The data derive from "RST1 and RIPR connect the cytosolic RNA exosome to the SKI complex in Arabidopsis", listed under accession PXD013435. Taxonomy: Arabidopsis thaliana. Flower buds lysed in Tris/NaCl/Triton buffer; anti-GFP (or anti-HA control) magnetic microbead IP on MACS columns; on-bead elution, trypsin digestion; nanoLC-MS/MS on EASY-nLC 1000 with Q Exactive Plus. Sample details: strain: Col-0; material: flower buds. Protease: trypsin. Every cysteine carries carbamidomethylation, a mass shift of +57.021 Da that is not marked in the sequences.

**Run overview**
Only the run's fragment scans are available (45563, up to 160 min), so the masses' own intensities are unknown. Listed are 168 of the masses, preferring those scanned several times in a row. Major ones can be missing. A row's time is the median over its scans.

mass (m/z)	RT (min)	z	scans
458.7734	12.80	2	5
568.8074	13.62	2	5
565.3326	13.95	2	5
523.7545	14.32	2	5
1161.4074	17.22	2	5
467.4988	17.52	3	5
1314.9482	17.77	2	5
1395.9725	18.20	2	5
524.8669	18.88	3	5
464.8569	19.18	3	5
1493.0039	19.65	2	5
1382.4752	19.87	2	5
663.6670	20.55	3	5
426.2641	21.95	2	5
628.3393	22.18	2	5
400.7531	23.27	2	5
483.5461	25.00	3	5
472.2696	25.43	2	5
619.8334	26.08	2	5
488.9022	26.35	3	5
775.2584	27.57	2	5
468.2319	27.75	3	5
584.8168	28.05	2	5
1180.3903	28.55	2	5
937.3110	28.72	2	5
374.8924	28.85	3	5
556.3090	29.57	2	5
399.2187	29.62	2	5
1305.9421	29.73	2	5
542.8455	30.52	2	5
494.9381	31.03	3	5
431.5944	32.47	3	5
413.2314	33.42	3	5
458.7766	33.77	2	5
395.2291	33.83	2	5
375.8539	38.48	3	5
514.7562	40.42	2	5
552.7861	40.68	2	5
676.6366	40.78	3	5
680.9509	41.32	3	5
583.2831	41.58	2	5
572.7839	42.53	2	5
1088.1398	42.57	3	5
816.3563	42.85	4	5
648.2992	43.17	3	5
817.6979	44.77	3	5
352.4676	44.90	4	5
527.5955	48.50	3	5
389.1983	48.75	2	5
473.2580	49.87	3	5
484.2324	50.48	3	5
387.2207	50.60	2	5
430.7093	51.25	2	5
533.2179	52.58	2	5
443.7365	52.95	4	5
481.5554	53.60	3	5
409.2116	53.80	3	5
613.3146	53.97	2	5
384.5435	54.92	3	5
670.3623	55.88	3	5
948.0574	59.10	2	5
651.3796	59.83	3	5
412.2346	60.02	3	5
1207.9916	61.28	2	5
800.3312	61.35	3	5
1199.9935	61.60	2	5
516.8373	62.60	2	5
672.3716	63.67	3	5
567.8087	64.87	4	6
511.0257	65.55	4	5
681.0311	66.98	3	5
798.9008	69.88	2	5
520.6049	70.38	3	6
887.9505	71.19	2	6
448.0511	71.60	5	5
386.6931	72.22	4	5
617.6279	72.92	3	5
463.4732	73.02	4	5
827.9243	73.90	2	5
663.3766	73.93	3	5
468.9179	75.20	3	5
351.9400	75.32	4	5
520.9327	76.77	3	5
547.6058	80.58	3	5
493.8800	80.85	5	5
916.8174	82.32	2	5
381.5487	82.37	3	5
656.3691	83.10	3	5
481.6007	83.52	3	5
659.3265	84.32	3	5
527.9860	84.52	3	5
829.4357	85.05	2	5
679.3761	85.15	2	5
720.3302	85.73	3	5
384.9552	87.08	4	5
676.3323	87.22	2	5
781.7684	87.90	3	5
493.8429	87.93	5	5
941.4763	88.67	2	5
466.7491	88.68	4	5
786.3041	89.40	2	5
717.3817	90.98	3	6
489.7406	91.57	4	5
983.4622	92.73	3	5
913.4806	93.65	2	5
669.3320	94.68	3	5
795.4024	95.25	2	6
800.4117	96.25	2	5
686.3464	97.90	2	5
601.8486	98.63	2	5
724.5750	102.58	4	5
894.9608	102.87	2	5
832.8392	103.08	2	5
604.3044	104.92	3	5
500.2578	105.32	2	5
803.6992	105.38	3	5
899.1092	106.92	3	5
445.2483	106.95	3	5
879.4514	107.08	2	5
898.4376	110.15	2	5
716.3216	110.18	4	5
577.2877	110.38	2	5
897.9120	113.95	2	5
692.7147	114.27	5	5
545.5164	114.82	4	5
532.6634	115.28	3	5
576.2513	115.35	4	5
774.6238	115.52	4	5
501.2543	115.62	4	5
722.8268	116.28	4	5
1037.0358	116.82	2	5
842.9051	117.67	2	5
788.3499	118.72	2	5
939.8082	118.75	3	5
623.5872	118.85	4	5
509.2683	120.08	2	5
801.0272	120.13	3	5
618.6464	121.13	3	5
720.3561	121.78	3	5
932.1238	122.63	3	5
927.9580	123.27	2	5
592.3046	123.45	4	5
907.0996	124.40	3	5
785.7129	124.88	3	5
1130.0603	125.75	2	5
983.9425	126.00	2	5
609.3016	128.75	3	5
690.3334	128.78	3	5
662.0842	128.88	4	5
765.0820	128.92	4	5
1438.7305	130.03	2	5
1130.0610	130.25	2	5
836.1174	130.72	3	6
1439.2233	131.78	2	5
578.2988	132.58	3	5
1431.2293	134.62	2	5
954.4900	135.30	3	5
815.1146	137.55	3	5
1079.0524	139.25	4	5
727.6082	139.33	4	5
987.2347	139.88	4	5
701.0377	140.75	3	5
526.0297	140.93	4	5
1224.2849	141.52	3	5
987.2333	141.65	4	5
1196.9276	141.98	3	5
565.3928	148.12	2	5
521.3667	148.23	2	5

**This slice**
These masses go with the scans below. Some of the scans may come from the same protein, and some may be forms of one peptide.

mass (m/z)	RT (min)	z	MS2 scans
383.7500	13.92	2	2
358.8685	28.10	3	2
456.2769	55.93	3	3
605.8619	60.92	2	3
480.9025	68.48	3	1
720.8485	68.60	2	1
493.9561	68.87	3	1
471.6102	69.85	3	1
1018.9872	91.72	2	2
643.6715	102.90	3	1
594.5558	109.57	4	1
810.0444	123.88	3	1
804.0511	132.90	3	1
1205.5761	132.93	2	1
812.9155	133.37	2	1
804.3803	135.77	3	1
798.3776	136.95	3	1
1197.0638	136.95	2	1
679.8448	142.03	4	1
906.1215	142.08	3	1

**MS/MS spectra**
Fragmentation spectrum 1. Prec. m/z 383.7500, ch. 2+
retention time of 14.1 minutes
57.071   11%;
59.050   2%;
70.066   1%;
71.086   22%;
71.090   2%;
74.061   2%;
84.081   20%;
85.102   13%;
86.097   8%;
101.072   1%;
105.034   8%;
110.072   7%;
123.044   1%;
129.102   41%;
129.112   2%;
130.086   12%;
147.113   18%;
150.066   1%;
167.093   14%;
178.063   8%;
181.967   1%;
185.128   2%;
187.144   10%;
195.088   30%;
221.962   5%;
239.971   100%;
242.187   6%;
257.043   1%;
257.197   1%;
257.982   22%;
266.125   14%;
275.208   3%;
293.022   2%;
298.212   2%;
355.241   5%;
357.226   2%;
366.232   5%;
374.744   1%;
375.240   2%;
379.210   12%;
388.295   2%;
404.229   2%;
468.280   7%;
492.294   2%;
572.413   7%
First choice: GHALLKK, 99%
Annotated peaks: imm. K-NH3 (84.081); imm. L/I (86.097); imm. H (110.072); y1-H2O (129.102); y1-NH3 (130.086); y1 (147.113); a2 (167.093); b2 (195.088); y2-H2O (257.197); b3 (266.125); y2 (275.208); int ALL (298.212); y6(2+) (355.241); parent-H2O(2+) (374.744); parent-NH3(2+) (375.240); b4 (379.210); y3 (388.295); b5 (492.294); y5 (572.413)

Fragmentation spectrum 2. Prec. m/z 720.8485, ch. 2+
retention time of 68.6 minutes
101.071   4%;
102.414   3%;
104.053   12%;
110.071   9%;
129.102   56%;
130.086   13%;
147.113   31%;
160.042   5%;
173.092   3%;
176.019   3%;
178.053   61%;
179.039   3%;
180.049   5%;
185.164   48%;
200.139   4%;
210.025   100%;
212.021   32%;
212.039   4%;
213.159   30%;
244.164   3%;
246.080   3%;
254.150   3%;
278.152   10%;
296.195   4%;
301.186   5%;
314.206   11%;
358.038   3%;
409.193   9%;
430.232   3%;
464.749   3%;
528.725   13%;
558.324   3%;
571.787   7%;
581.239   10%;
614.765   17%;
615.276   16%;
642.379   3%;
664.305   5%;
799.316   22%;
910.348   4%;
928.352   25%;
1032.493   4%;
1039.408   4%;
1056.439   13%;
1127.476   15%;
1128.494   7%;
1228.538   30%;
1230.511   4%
First choice: IVTAKESMGDMMK, 99%
Annotated peaks: imm. M (104.053); y1-H2O (129.102); y1-NH3 (130.086); y1 (147.113); int TA (173.092); a2 (185.164); int AK (200.139); b2 (213.159); y2 (278.152); b3-H2O (296.195); int TAK (301.186); b3 (314.206); y3 (409.193); y9(2+) (528.725); y5 (581.239); y11(2+) (614.765); b6 (642.379); y12(2+) (664.305); y7 (799.316); y8-H2O (910.348); y8 (928.352); b10 (1032.493); y9-NH3 (1039.408); y9 (1056.439); y10 (1127.476); y11 (1228.538)

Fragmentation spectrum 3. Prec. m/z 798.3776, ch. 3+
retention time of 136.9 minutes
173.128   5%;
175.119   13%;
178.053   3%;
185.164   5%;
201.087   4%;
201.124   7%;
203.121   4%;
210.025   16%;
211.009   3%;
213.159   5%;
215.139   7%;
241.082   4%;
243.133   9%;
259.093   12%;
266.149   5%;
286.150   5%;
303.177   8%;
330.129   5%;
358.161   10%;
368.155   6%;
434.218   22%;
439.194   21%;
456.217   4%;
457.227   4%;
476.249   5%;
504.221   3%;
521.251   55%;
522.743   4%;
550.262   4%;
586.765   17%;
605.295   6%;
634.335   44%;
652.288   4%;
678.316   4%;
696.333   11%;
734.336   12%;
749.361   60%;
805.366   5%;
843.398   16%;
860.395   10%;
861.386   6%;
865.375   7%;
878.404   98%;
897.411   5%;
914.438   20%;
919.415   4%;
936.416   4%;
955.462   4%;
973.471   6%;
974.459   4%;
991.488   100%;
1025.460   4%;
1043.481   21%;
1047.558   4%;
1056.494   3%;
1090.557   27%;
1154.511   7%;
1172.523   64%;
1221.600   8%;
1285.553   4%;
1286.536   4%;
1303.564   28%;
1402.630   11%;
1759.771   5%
First choice: (pyro)-QAANAKEFAEEMVLEDISMQR, 99%
Annotated peaks: int IS-CO (173.128); y1 (175.119); int VL-CO (185.164); int AE (201.087); int IS (201.124); int VL (213.159); int LE-CO (215.139); int EE-H2O (241.082); int LE (243.133); int EE (259.093); y2-NH3 (286.150); y2 (303.177); int AEE (330.129); int LED (358.161); b4 (368.155); y3 (434.218); b5 (439.194); int VLED (457.227); int AKEF (476.249); y4-NH3 (504.221); y4 (521.251); b6-NH3 (550.262); b11(2+) (586.765); y5 (634.335); b12(2+) (652.288); b7-H2O (678.316); b7 (696.333); y6 (749.361); b8 (843.398); y7-H2O (860.395); y7-NH3 (861.386); y7 (878.404); b9-NH3 (897.411); b9 (914.438); y8-H2O (973.471); y8-NH3 (974.459); y8 (991.488); b10-H2O (1025.460); b10 (1043.481); y9 (1090.557); b11-H2O (1154.511); b11 (1172.523); y10 (1221.600); b12-H2O (1285.553); b12-NH3 (1286.536); b12 (1303.564); b13 (1402.630); b16 (1759.771)

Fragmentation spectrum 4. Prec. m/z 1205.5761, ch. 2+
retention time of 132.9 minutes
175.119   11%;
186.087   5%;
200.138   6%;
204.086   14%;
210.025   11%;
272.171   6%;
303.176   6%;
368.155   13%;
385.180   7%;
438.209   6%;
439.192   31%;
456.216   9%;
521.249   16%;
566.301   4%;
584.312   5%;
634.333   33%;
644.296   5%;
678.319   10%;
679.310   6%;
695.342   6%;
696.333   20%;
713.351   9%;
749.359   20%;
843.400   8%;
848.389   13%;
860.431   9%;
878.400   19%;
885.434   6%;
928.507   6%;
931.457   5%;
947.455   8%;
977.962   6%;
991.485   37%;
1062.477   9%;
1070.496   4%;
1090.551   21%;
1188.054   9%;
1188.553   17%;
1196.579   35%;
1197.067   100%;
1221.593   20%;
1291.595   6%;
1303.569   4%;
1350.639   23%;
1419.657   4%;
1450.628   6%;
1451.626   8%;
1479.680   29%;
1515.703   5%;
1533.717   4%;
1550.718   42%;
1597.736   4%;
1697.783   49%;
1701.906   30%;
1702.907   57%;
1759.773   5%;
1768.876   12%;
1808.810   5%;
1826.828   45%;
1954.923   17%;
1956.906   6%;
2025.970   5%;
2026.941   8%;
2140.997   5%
Relative to scan 3, this peptide measures about 17.03 Da heavier. The peaks in common include scan 3's y2, y4, y5, y6, y7, y8, y9 and y10. Shifted by that mass: that scan's b4 to 385.180, b5 to 456.216, b7 to 713.351, b8 to 860.431, b9 to 931.457.
First choice: QAANAKEFAEEMVLEDISMQR, 99%
Annotated peaks: y1 (175.119); int AN (186.087); int AK (200.138); y2 (303.176); b4-NH3 (368.155); b4 (385.180); b5-H2O (438.209); b5-NH3 (439.192); b5 (456.216); y4 (521.249); b6-H2O (566.301); b6 (584.312); y5 (634.333); b7-H2O (695.342); b7-NH3 (696.333); b7 (713.351); y6 (749.359); b8-NH3 (843.400); b8 (860.431); y7 (878.400); b9 (931.457); y16(2+) (977.962); y8 (991.485); y18(2+) (1070.496); y9 (1090.551); parent-H2O(2+) (1196.579); parent-NH3(2+) (1197.067); y10 (1221.593); b12-NH3 (1303.569); y11 (1350.639); b13 (1419.657); y12 (1479.680); b14-NH3 (1515.703); y13 (1550.718); y14 (1697.783); b16-NH3 (1759.773); y15-H2O (1808.810); y15 (1826.828); y16 (1954.923); y17 (2025.970)

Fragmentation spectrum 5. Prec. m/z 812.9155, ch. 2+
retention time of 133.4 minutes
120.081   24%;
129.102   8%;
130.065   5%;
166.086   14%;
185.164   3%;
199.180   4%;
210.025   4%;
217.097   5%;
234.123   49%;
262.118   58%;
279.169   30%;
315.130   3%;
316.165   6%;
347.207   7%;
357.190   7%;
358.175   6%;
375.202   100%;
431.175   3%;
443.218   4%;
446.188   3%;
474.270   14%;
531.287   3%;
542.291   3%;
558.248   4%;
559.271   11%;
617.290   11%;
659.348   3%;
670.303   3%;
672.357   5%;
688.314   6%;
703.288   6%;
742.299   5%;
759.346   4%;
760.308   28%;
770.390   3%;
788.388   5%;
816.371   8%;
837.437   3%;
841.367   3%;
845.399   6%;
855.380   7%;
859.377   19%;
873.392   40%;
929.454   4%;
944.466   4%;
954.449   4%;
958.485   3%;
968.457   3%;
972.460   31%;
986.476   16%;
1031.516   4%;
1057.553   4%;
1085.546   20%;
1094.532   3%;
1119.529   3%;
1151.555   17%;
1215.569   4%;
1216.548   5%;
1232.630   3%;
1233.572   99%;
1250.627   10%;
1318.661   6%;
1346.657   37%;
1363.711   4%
First choice: NFLVGGAEKDSDIIF, 99%
Annotated peaks: imm. F (120.081); y1 (166.086); a2 (234.123); b2 (262.118); y2 (279.169); int GGAE (315.130); a3 (347.207); b3-H2O (357.190); b3-NH3 (358.175); b3 (375.202); int DSDI (431.175); int KDSD (446.188); b4 (474.270); b5 (531.287); b12(2+) (617.290); b7 (659.348); b8 (788.388); y7 (837.437); b10 (1031.516); y10 (1094.532); y11 (1151.555); b12-H2O (1215.569); b12-NH3 (1216.548); b12 (1233.572); y12 (1250.627); a13 (1318.661); b13 (1346.657); y13 (1363.711)

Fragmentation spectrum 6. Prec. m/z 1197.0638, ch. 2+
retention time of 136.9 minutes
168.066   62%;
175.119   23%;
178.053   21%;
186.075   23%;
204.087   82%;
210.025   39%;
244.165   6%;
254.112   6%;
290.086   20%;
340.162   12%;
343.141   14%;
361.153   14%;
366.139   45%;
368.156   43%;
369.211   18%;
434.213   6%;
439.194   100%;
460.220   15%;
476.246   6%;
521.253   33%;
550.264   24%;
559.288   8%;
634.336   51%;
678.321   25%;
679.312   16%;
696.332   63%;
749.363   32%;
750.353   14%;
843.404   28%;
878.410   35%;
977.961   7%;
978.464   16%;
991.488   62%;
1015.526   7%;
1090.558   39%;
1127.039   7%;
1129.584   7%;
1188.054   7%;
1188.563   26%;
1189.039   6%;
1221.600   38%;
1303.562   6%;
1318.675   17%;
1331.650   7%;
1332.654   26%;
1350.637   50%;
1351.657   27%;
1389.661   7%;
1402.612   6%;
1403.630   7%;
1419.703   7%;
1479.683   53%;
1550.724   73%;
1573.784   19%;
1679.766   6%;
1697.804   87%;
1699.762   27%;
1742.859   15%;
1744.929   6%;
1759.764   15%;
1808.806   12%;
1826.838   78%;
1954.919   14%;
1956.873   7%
The same neutral mass as scan 3, in a different charge state and at about the same time. Recurring here: that scan's y3, y4, y5, y6, y7, y8, y9 and y10.
First choice: (pyro)-QAANAKEFAEEMVLEDISMQR, 99%
Annotated peaks: y1 (175.119); b3 (254.112); a4 (340.162); b4 (368.156); y3 (434.213); b5 (439.194); int ISMQ (460.220); y4 (521.253); b6-NH3 (550.264); y5 (634.336); b7-H2O (678.321); b7-NH3 (679.312); b7 (696.332); y6 (749.363); b8 (843.404); y7 (878.410); y16(2+) (977.961); y16(2+) M+1 (978.464); y8 (991.488); y9 (1090.558); parent-H2O(2+) (1188.054); parent-NH3(2+) (1188.563); y10 (1221.600); b12 (1303.562); y11 (1350.637); b13 (1402.612); y12 (1479.683); y13 (1550.724); y14-H2O (1679.766); y14 (1697.804); b16 (1759.764); y15-H2O (1808.806); y15 (1826.838); y16 (1954.919)

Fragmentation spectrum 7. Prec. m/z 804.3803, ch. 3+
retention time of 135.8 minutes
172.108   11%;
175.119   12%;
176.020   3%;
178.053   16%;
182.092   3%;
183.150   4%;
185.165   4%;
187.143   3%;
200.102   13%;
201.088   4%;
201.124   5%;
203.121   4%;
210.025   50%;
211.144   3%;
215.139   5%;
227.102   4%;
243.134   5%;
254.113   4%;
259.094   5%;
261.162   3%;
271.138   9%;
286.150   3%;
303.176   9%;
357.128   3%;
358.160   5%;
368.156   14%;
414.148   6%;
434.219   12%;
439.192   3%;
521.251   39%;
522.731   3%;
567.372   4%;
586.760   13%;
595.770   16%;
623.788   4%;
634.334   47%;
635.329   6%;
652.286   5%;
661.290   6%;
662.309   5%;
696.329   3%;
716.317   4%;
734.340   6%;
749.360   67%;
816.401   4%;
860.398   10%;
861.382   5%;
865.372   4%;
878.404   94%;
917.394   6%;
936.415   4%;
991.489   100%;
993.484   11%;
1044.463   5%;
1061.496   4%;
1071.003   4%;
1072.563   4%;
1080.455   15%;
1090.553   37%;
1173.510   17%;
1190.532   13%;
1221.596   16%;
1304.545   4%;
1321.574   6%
Compared with scan 4, this peptide measures about 0.98 Da heavier. The peaks in common include that scan's y2, y4, y5, y6, y7, y8, y9 and y10. Moved by the same mass, divided by the ion's charge: that scan's y18(2+) to 1071.003.
First choice: QAAN(deam)AKEFAEEMVLEDISMQR, 90%
Annotated peaks: a2 (172.108); y1 (175.119); b2-H2O (182.092); b2 (200.102); int AE (201.088); int IS (201.124); int LE-CO (215.139); int LE (243.134); b3-NH3 (254.113); int EE (259.094); b3 (271.138); y2-NH3 (286.150); y2 (303.176); int LED (358.160); b4-H2O (368.156); y3 (434.219); b5-H2O (439.192); y4 (521.251); b10-NH3(2+) (522.731); b11-H2O(2+) (586.760); b11(2+) (595.770); y5 (634.334); b12-H2O(2+) (652.286); b12(2+) (661.290); b7-H2O (696.329); y6 (749.360); y7-H2O (860.398); y7-NH3 (861.382); y7 (878.404); y8 (991.489); b10-NH3 (1044.463); b10 (1061.496); y18(2+) (1071.003); y9 (1090.553); b11-NH3 (1173.510); b11 (1190.532); y10 (1221.596); b12-NH3 (1304.545); b12 (1321.574)

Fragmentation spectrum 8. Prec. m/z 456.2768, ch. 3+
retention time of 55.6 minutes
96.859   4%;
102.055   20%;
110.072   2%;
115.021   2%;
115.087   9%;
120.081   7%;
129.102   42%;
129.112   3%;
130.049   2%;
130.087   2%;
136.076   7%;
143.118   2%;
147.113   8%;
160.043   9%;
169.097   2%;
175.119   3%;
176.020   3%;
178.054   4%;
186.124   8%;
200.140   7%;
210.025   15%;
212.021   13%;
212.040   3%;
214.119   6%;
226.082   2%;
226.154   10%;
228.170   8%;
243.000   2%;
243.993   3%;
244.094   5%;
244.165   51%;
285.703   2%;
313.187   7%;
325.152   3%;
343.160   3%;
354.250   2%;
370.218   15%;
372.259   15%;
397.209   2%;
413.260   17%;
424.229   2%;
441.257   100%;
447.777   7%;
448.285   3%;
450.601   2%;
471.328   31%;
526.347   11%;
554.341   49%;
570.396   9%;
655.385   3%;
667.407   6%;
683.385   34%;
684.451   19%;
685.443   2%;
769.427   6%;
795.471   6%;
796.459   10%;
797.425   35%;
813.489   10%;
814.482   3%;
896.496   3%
First choice: RVNALENVVKPK, 99%
Annotated peaks: imm. E (102.055); b2-NH3(2+) (120.081); y1-H2O (129.102); a1 (129.112); y1-NH3 (130.087); y1 (147.113); int VN-CO (186.124); int VN (214.119); int EN-H2O (226.082); y2-H2O (226.154); int VK (228.170); int EN (244.094); y2 (244.165); y5(2+) (285.703); int NVV (313.187); int ENV-H2O (325.152); int ENV (343.160); y3-H2O (354.250); b3 (370.218); y3 (372.259); a4 (413.260); b4-NH3 (424.229); b4 (441.257); parent-NH3(3+) (450.601); y4 (471.328); a5 (526.347); b5 (554.341); y5 (570.396); a6 (655.385); y6-NH3 (667.407); b6 (683.385); a7 (769.427); y7-H2O (795.471); y7-NH3 (796.459); b7 (797.425); y7 (813.489); b8 (896.496)

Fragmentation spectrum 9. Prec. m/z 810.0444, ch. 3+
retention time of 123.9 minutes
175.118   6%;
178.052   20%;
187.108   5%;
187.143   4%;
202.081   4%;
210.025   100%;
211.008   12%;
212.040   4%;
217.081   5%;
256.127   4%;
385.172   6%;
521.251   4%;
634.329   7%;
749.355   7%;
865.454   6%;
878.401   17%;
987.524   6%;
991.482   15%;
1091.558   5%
First choice: QAAN(deam)AKEFAEEM(ox)VLEDISMQR as its M+1 isotope, 65% or Q(deam)AANAKEFAEEM(ox)VLEDISMQR as its M+1 isotope, 20% or QAANAKEFAEEM(ox)VLEDISMQR as its M+2 isotope, 5%
Annotated peaks under the best match: y1 (175.118); y4 (521.251); y5 (634.329); y6 (749.355); y7 (878.401); y8 (991.482)

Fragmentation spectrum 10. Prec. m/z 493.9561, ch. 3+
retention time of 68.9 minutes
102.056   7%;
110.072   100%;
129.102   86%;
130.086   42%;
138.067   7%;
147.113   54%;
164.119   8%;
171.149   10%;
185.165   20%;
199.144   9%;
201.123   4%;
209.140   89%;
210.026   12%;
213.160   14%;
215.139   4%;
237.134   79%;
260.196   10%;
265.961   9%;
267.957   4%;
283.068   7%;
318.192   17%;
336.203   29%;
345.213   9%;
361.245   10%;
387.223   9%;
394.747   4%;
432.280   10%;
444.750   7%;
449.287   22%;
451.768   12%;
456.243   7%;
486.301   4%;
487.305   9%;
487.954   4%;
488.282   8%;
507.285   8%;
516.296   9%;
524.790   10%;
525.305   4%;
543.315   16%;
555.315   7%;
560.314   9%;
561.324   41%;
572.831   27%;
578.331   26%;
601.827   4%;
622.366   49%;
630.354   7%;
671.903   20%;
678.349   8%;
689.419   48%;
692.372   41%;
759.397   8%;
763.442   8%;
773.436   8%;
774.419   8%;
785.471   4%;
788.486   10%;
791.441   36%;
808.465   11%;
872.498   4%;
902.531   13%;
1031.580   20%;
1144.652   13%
First choice: HVVLENVKEATLK, 99%
Annotated peaks: imm. E (102.056); imm. H (110.072); y1-H2O (129.102); y1-NH3 (130.086); y1 (147.113); int VV-CO (171.149); int VL-CO (185.165); int VV (199.144); a2 (209.140); int VL (213.160); int TL (215.139); b2 (237.134); y2 (260.196); b3-H2O (318.192); b3 (336.203); y6(2+) (345.213); y3 (361.245); b7-H2O(2+) (387.223); y7(2+) (394.747); y4 (432.280); b4 (449.287); y8(2+) (451.768); int VLEN (456.243); parent-H2O(3+) (487.954); parent-NH3(3+) (488.282); y9-H2O(2+) (507.285); b9(2+) (524.790); y5-H2O (543.315); b10(2+) (560.314); y5 (561.324); y10(2+) (572.831); b5 (578.331); b11-H2O(2+) (601.827); y11(2+) (622.366); y12(2+) (671.903); y6 (689.419); b6 (692.372); a7 (763.442); b7-H2O (773.436); b7-NH3 (774.419); y7 (788.486); b7 (791.441); y8 (902.531); y9 (1031.580); y10 (1144.652)

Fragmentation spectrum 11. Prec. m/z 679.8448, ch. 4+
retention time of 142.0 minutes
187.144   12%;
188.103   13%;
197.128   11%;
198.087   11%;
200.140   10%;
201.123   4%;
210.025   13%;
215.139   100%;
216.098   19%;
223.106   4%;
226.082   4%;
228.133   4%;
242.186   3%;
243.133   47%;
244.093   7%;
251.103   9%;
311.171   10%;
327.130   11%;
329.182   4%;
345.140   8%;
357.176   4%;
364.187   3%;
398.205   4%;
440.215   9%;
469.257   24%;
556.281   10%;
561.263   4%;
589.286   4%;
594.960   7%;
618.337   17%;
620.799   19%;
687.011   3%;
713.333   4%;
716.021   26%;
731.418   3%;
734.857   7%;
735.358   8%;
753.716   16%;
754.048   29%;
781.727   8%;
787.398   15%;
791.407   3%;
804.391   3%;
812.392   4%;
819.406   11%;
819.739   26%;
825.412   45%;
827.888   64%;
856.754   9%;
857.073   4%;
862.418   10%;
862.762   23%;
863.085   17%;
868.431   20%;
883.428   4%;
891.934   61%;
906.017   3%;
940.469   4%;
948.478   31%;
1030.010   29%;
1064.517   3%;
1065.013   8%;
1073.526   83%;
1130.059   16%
First choice: LENTISYIKGELDELEREDFFR, 99%
Annotated peaks: int NT-CO (188.103); int NT-H2O (198.087); int IS (201.123); a2 (215.139); int NT (216.098); int SY-CO (223.106); int EN-H2O (226.082); int IK (242.186); b2 (243.133); int EN (244.093); int SY (251.103); int ENT-H2O (327.130); a3 (329.182); int ENT (345.140); b3 (357.176); int ISY (364.187); b4-H2O (440.215); y3 (469.257); y8(2+) (556.281); y14(3+) (594.960); y9(2+) (620.799); y16(3+) (687.011); y5 (713.333); y17(3+) (716.021); y11(2+) (734.857); y11(2+) M+1 (735.358); y18(3+) (753.716); y18(3+) M+1 (754.048); y19(3+) (787.398); y20(3+) (825.412); y13(2+) (827.888); y21(3+) (868.431); y14-NH3(2+) (883.428); y14(2+) (891.934); y15(2+) (948.478); y16(2+) (1030.010); y17-H2O(2+) (1064.517); y17-NH3(2+) (1065.013); y17(2+) (1073.526); y18(2+) (1130.059)

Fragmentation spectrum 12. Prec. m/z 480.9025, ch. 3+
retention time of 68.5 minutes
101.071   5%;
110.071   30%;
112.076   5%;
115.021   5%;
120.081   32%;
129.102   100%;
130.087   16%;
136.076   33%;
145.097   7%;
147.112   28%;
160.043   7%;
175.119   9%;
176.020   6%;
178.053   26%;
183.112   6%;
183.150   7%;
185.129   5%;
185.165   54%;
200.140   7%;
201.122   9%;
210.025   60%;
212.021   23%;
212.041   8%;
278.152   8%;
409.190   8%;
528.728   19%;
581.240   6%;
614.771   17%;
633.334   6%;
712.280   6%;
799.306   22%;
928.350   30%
The same neutral mass as scan 2, at another charge and at about the same time. Recurring here: that scan's y1, y2, y3, y5, y7, y8, y9(2+) and y11(2+).
First choice: IVTAKESMGDMMK, 99%
Annotated peaks: y1-H2O (129.102); y1-NH3 (130.087); y1 (147.112); a2 (185.165); y2 (278.152); y3 (409.190); y9(2+) (528.728); y5 (581.240); y11(2+) (614.771); y6 (712.280); y7 (799.306); y8 (928.350)

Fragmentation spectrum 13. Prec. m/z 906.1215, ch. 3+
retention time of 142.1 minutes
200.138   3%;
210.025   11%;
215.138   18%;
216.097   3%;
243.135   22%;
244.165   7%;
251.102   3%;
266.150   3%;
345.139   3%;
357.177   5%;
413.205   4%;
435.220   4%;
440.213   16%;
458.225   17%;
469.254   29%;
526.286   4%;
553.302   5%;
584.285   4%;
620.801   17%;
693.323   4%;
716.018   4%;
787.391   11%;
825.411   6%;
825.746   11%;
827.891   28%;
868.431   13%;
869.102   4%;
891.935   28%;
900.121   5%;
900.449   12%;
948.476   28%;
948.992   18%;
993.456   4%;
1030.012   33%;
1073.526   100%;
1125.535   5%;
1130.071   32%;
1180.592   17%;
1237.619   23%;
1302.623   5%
Same neutral mass as scan 11, in a different charge state and at about the same time. Recurring here: that scan's y13(2+), y14(2+), y15(2+), y16(2+), y17(2+), y18(2+), y20(3+) and y21(3+).
First choice: LENTISYIKGELDELEREDFFR, 99%
Annotated peaks: a2 (215.138); int NT (216.097); b2 (243.135); int SY (251.102); int ENT (345.139); b3 (357.177); y6(2+) (435.220); b4-H2O (440.213); b4 (458.225); y3 (469.254); b5-H2O (553.302); y4 (584.285); y9(2+) (620.801); y20(3+) (825.411); y20(3+) M+1 (825.746); y13(2+) (827.891); y21(3+) (868.431); y14(2+) (891.935); parent-H2O(3+) (900.121); parent-NH3(3+) (900.449); y15(2+) (948.476); y16(2+) (1030.012); y17(2+) (1073.526); y18(2+) (1130.071); y19(2+) (1180.592); y20(2+) (1237.619)

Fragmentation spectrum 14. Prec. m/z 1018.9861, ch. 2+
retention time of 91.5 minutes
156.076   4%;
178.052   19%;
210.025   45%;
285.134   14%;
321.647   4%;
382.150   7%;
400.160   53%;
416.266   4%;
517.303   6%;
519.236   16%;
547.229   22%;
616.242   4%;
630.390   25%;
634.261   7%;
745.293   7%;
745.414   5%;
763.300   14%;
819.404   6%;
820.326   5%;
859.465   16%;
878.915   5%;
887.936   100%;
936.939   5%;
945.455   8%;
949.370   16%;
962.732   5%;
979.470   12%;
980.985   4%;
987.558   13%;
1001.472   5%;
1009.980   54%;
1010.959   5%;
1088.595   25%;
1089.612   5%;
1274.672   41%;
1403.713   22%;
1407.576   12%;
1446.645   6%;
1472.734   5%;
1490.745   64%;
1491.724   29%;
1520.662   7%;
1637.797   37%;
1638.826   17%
First choice: FDHFSEGETKNDLTGLAR, 99%
Annotated peaks: int HF (285.134); b3-H2O (382.150); b3 (400.160); y4 (416.266); y5 (517.303); a4 (519.236); b4 (547.229); b5-H2O (616.242); y6 (630.390); b5 (634.261); b6-H2O (745.293); y7 (745.414); b6 (763.300); y15(2+) (819.404); b7 (820.326); y8 (859.465); y16(2+) (887.936); y17-NH3(2+) (936.939); y17(2+) (945.455); b8 (949.370); y9 (987.558); parent-H2O(2+) (1009.980); y10 (1088.595); y12 (1274.672); y13 (1403.713); b12 (1407.576); y14-H2O (1472.734); y14 (1490.745); b13 (1520.662); y15 (1637.797)

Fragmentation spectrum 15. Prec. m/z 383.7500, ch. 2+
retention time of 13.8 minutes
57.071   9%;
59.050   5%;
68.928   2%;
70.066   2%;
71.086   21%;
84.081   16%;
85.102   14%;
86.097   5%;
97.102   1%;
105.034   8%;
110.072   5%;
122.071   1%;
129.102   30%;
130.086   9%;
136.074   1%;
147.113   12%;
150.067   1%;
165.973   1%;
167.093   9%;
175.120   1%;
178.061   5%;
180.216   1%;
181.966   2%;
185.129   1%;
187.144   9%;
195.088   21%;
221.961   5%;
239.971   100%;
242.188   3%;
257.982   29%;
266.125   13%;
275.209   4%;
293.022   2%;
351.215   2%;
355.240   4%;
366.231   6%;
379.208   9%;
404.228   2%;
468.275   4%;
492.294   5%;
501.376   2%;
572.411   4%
The same precursor as scan 1 and at about the same time. The peaks in common include that scan's b2, b3, b4, b5, y1, y2, y5 and y6(2+).
First choice: GHALLKK, 99%
Annotated peaks: imm. K-NH3 (84.081); imm. L/I (86.097); imm. H (110.072); y1-H2O (129.102); y1-NH3 (130.086); y1 (147.113); a2 (167.093); b2 (195.088); b3 (266.125); y2 (275.209); a4 (351.215); y6(2+) (355.240); b4 (379.208); b5 (492.294); y4 (501.376); y5 (572.411)

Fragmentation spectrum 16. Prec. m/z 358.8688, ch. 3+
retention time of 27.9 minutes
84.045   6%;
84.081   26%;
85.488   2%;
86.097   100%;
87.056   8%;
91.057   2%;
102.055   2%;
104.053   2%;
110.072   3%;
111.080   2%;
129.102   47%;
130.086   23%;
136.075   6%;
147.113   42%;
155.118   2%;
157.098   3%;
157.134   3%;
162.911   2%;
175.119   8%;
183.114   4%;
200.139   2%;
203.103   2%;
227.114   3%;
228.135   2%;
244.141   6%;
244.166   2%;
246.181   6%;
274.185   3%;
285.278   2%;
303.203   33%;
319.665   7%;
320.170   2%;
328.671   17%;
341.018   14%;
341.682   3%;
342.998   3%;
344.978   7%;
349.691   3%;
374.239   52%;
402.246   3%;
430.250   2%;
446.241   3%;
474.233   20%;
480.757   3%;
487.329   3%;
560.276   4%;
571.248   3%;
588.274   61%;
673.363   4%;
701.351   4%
First choice: SRTENIAGVK, 99%
Annotated peaks: imm. E-H2O (84.045); imm. K-NH3 (84.081); imm. L/I (86.097); imm. N (87.056); imm. E (102.055); y1-H2O (129.102); y1-NH3 (130.086); y1 (147.113); int GV (157.098); int NI-CO (200.139); b2-NH3 (227.114); int NI (228.135); b2 (244.141); y5(2+) (244.166); y2 (246.181); y3 (303.203); y4 (374.239); b4 (474.233); y5 (487.329); a5 (560.276); b5-NH3 (571.248); b5 (588.274); a6 (673.363); b6 (701.351)

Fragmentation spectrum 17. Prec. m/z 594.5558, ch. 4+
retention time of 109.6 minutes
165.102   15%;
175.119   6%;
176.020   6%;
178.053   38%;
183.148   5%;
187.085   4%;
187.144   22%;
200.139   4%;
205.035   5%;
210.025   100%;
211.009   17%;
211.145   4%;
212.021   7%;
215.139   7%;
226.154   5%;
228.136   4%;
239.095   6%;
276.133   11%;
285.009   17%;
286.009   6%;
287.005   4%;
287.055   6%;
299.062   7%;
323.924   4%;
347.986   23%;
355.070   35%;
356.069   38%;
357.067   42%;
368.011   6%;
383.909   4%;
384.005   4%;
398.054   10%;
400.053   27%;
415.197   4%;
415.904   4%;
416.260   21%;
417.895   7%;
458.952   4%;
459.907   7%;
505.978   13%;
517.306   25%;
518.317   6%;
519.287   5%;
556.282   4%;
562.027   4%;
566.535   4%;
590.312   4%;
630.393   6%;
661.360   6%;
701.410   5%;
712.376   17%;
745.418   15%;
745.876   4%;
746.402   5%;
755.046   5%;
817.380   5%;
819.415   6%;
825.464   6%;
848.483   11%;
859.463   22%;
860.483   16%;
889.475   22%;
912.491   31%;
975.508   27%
Relative to scan 14, the neutral mass is about 338.24 Da heavier. Shared peaks include that scan's y4, y5, y6, y7, y8 and y15(2+).
First choice: LPKFDHFSEGETKNDLTGLAR, 90%
Annotated peaks: y1 (175.119); a2 (183.148); b2 (211.145); y4 (416.260); y5 (517.306); y6 (630.393); y7 (745.418); y14(2+) (745.876); y15(2+) (819.415); y8 (859.463)

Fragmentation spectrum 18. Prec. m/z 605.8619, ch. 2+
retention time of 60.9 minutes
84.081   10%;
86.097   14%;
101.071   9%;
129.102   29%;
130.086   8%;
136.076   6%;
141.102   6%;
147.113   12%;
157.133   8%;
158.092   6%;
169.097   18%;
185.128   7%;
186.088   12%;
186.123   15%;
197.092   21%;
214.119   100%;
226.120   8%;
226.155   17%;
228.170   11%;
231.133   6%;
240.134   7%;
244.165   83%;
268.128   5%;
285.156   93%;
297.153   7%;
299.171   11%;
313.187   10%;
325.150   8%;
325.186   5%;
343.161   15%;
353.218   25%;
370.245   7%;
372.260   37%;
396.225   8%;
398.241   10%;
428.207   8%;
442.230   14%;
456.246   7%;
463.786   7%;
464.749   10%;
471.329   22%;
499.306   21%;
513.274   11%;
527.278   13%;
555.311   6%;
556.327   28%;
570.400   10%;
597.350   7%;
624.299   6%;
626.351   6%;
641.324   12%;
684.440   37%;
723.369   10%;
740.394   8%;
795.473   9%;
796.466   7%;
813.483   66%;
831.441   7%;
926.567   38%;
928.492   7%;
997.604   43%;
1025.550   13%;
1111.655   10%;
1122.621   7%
Compared with scan 8, this peptide measures about 156.10 Da lighter. The peaks in common include that scan's y1, y2, y3, y4, y5 and y7. Moved by the same mass: that scan's b3 to 214.119 (b2 here), b4 to 285.156 (b3 here), b5 to 398.241 (b4 here), b6 to 527.278 (b5 here), b7 to 641.324 (b6 here).
First choice: VNALENVVKPK, 99%
Annotated peaks: imm. K-NH3 (84.081); imm. L/I (86.097); y1-H2O (129.102); y1-NH3 (130.086); y1 (147.113); int AL-CO (157.133); int NA-CO (158.092); int AL (185.128); int NA (186.088); a2 (186.123); b2-NH3 (197.092); b2 (214.119); y2-H2O (226.155); int VK (228.170); y2 (244.165); b3-NH3 (268.128); b3 (285.156); int NAL (299.171); int NVV (313.187); int ENV-H2O (325.150); int ENV (343.161); a4 (370.245); y3 (372.260); b4 (398.241); int ENVV (442.230); int LENV (456.246); y8(2+) (463.786); y4 (471.329); y9(2+) (499.306); b5 (527.278); y10(2+) (556.327); y5 (570.400); parent-NH3(2+) (597.350); b6-NH3 (624.299); b6 (641.324); y6 (684.440); b7-NH3 (723.369); b7 (740.394); y7-H2O (795.473); y7 (813.483); y8 (926.567); y9 (997.604); y10 (1111.655)

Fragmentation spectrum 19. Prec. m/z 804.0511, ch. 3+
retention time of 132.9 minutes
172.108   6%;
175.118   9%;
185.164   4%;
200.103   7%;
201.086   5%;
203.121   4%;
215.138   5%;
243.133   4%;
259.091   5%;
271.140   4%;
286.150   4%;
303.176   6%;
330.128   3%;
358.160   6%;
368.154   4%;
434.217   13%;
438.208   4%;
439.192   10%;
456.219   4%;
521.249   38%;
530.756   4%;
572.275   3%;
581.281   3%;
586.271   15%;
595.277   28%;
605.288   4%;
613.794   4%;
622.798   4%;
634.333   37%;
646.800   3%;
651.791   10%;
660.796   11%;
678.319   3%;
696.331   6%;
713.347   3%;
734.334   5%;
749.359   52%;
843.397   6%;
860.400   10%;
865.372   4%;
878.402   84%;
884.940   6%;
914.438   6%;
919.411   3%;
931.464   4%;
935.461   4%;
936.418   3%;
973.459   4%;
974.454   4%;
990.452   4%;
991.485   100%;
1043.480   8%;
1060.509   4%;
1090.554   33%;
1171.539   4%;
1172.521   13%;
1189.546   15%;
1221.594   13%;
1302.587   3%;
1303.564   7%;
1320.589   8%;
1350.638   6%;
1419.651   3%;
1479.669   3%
The same neutral mass as scan 4, in a different charge state and at about the same time. Shared peaks include that scan's y5, y6, y7, y8, y9, y10, y11 and y12.
First choice: QAANAKEFAEEMVLEDISMQR, 99%
Annotated peaks: a2 (172.108); y1 (175.118); b2 (200.103); int AE (201.086); int LE-CO (215.138); int LE (243.133); int EE (259.091); b3 (271.140); y2-NH3 (286.150); y2 (303.176); int AEE (330.128); int LED (358.160); b4-NH3 (368.154); y3 (434.217); b5-H2O (438.208); b5-NH3 (439.192); b5 (456.219); y4 (521.249); b10(2+) (530.756); b11-H2O(2+) (586.271); b11(2+) (595.277); y5 (634.333); b12-H2O(2+) (651.791); b12(2+) (660.796); b7-NH3 (696.331); y6 (749.359); b8-NH3 (843.397); y7-H2O (860.400); y7 (878.402); b9-NH3 (914.438); b9 (931.464); y8-NH3 (974.454); y8 (991.485); b10-NH3 (1043.480); b10 (1060.509); y9 (1090.554); b11-H2O (1171.539); b11-NH3 (1172.521); b11 (1189.546); y10 (1221.594); b12-H2O (1302.587); b12-NH3 (1303.564); b12 (1320.589); y11 (1350.638); b13 (1419.651); y12 (1479.669)

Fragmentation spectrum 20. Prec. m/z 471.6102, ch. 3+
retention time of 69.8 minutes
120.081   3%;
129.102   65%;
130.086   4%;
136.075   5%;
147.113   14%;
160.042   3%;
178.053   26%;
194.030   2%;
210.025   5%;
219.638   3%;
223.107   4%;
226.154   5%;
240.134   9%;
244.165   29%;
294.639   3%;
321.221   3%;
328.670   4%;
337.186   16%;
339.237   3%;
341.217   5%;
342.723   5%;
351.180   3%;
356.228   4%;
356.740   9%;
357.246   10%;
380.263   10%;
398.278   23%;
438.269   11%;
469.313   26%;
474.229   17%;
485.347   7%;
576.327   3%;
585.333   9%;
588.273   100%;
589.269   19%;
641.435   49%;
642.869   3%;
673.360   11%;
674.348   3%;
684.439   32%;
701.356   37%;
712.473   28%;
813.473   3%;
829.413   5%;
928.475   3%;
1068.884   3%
Compared with scan 16, this peptide measures about 338.22 Da heavier. The peaks in common include that scan's b4, b5, b6 and y1. Shifted by that mass: scan 16's y3 to 641.435 (y6 here), y4 to 712.473 (y7 here).
First choice: SRTENIAGVKLPK, 99%
Annotated peaks: y1-H2O (129.102); y1-NH3 (130.086); y1 (147.113); y2-H2O (226.154); y2 (244.165); b5(2+) (294.639); y6(2+) (321.221); y3-H2O (339.237); int IAGV (341.217); b6(2+) (351.180); int AGVK (356.228); y7(2+) (356.740); y3 (357.246); int GVKL (398.278); b4 (474.229); y4 (485.347); b11-H2O(2+) (576.327); b11(2+) (585.333); b5 (588.273); y6 (641.435); a6 (673.360); b6 (701.356); y7 (712.473); b8 (829.413); b9 (928.475)

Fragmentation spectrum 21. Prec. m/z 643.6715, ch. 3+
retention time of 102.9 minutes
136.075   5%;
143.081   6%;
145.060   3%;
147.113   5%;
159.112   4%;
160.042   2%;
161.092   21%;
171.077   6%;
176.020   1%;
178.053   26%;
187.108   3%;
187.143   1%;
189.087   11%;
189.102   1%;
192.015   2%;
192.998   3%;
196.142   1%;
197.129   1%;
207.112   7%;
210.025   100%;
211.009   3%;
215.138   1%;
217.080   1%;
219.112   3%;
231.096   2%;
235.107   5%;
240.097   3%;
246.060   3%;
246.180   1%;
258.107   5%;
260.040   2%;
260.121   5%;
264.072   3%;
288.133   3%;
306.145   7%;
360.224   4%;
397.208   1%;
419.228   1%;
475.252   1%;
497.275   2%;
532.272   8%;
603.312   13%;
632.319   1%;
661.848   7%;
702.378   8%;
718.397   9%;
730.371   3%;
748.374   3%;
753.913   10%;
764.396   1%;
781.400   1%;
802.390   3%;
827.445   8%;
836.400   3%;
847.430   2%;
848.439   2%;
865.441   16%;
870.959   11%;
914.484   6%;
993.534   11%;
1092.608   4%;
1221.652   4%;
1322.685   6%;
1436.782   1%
First choice: TSSFALTEVKYVAGDNVK, 99%
Annotated peaks: imm. Y (136.075); y1 (147.113); a2 (161.092); b2-H2O (171.077); int LT-CO (187.143); b2 (189.087); int LT-H2O (197.129); int SF-CO (207.112); int LT (215.138); int FA (219.112); int TE (231.096); int SF (235.107); y2 (246.180); b3-H2O (258.107); int SFA-H2O (288.133); int SFA (306.145); y3 (360.224); int SFAL (419.228); y4 (475.252); y9(2+) (497.275); y5 (532.272); y6 (603.312); y12(2+) (661.848); y7 (702.378); y13(2+) (718.397); y14(2+) (753.913); y15(2+) (827.445); y8-H2O (847.430); y8 (865.441); y16(2+) (870.959); y17(2+) (914.484); y9 (993.534); y10 (1092.608); y11 (1221.652); y12 (1322.685)

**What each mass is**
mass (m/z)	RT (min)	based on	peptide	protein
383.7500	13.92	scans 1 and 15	GHALLKK	VHA-D
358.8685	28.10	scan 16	SRTENIAGVK	VHA-D
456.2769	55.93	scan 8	RVNALENVVKPK	VHA-D
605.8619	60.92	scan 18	VNALENVVKPK	VHA-D
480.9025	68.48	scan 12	IVTAKESMGDMMK	VHA-D
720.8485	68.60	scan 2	IVTAKESMGDMMK	VHA-D
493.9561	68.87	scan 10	HVVLENVKEATLK	VHA-D
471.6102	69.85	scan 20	SRTENIAGVKLPK	VHA-D
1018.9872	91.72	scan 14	FDHFSEGETKNDLTGLAR	VHA-D
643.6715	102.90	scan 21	TSSFALTEVKYVAGDNVK	VHA-D
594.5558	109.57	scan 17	LPKFDHFSEGETKNDLTGLAR	VHA-D
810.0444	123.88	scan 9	QAAN(deam)AKEFAEEM(ox)VLEDISMQR as its M+1 isotope (uncertain)	VHA-D
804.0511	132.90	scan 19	QAANAKEFAEEMVLEDISMQR	VHA-D
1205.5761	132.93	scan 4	QAANAKEFAEEMVLEDISMQR	VHA-D
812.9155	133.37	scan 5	NFLVGGAEKDSDIIF	VHA-D
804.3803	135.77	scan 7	QAAN(deam)AKEFAEEMVLEDISMQR	VHA-D
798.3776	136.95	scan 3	(pyro)-QAANAKEFAEEMVLEDISMQR	VHA-D
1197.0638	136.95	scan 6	(pyro)-QAANAKEFAEEMVLEDISMQR	VHA-D
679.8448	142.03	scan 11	LENTISYIKGELDELEREDFFR	VHA-D
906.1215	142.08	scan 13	LENTISYIKGELDELEREDFFR	VHA-D

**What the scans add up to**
- Scans 1, 2, 3, 4, 5, 6, 7, 8, 9, 10, 11, 12, 13, 14, 15, 16, 17, 18, 19, 20 and 21: 13 peptides of V-type proton ATPase subunit D (VHA-D, Q9XGM1). These scans cover residues 30-36, 52-95, 98-128, 170-203, 218-238 and 247-261 of its 261 residues.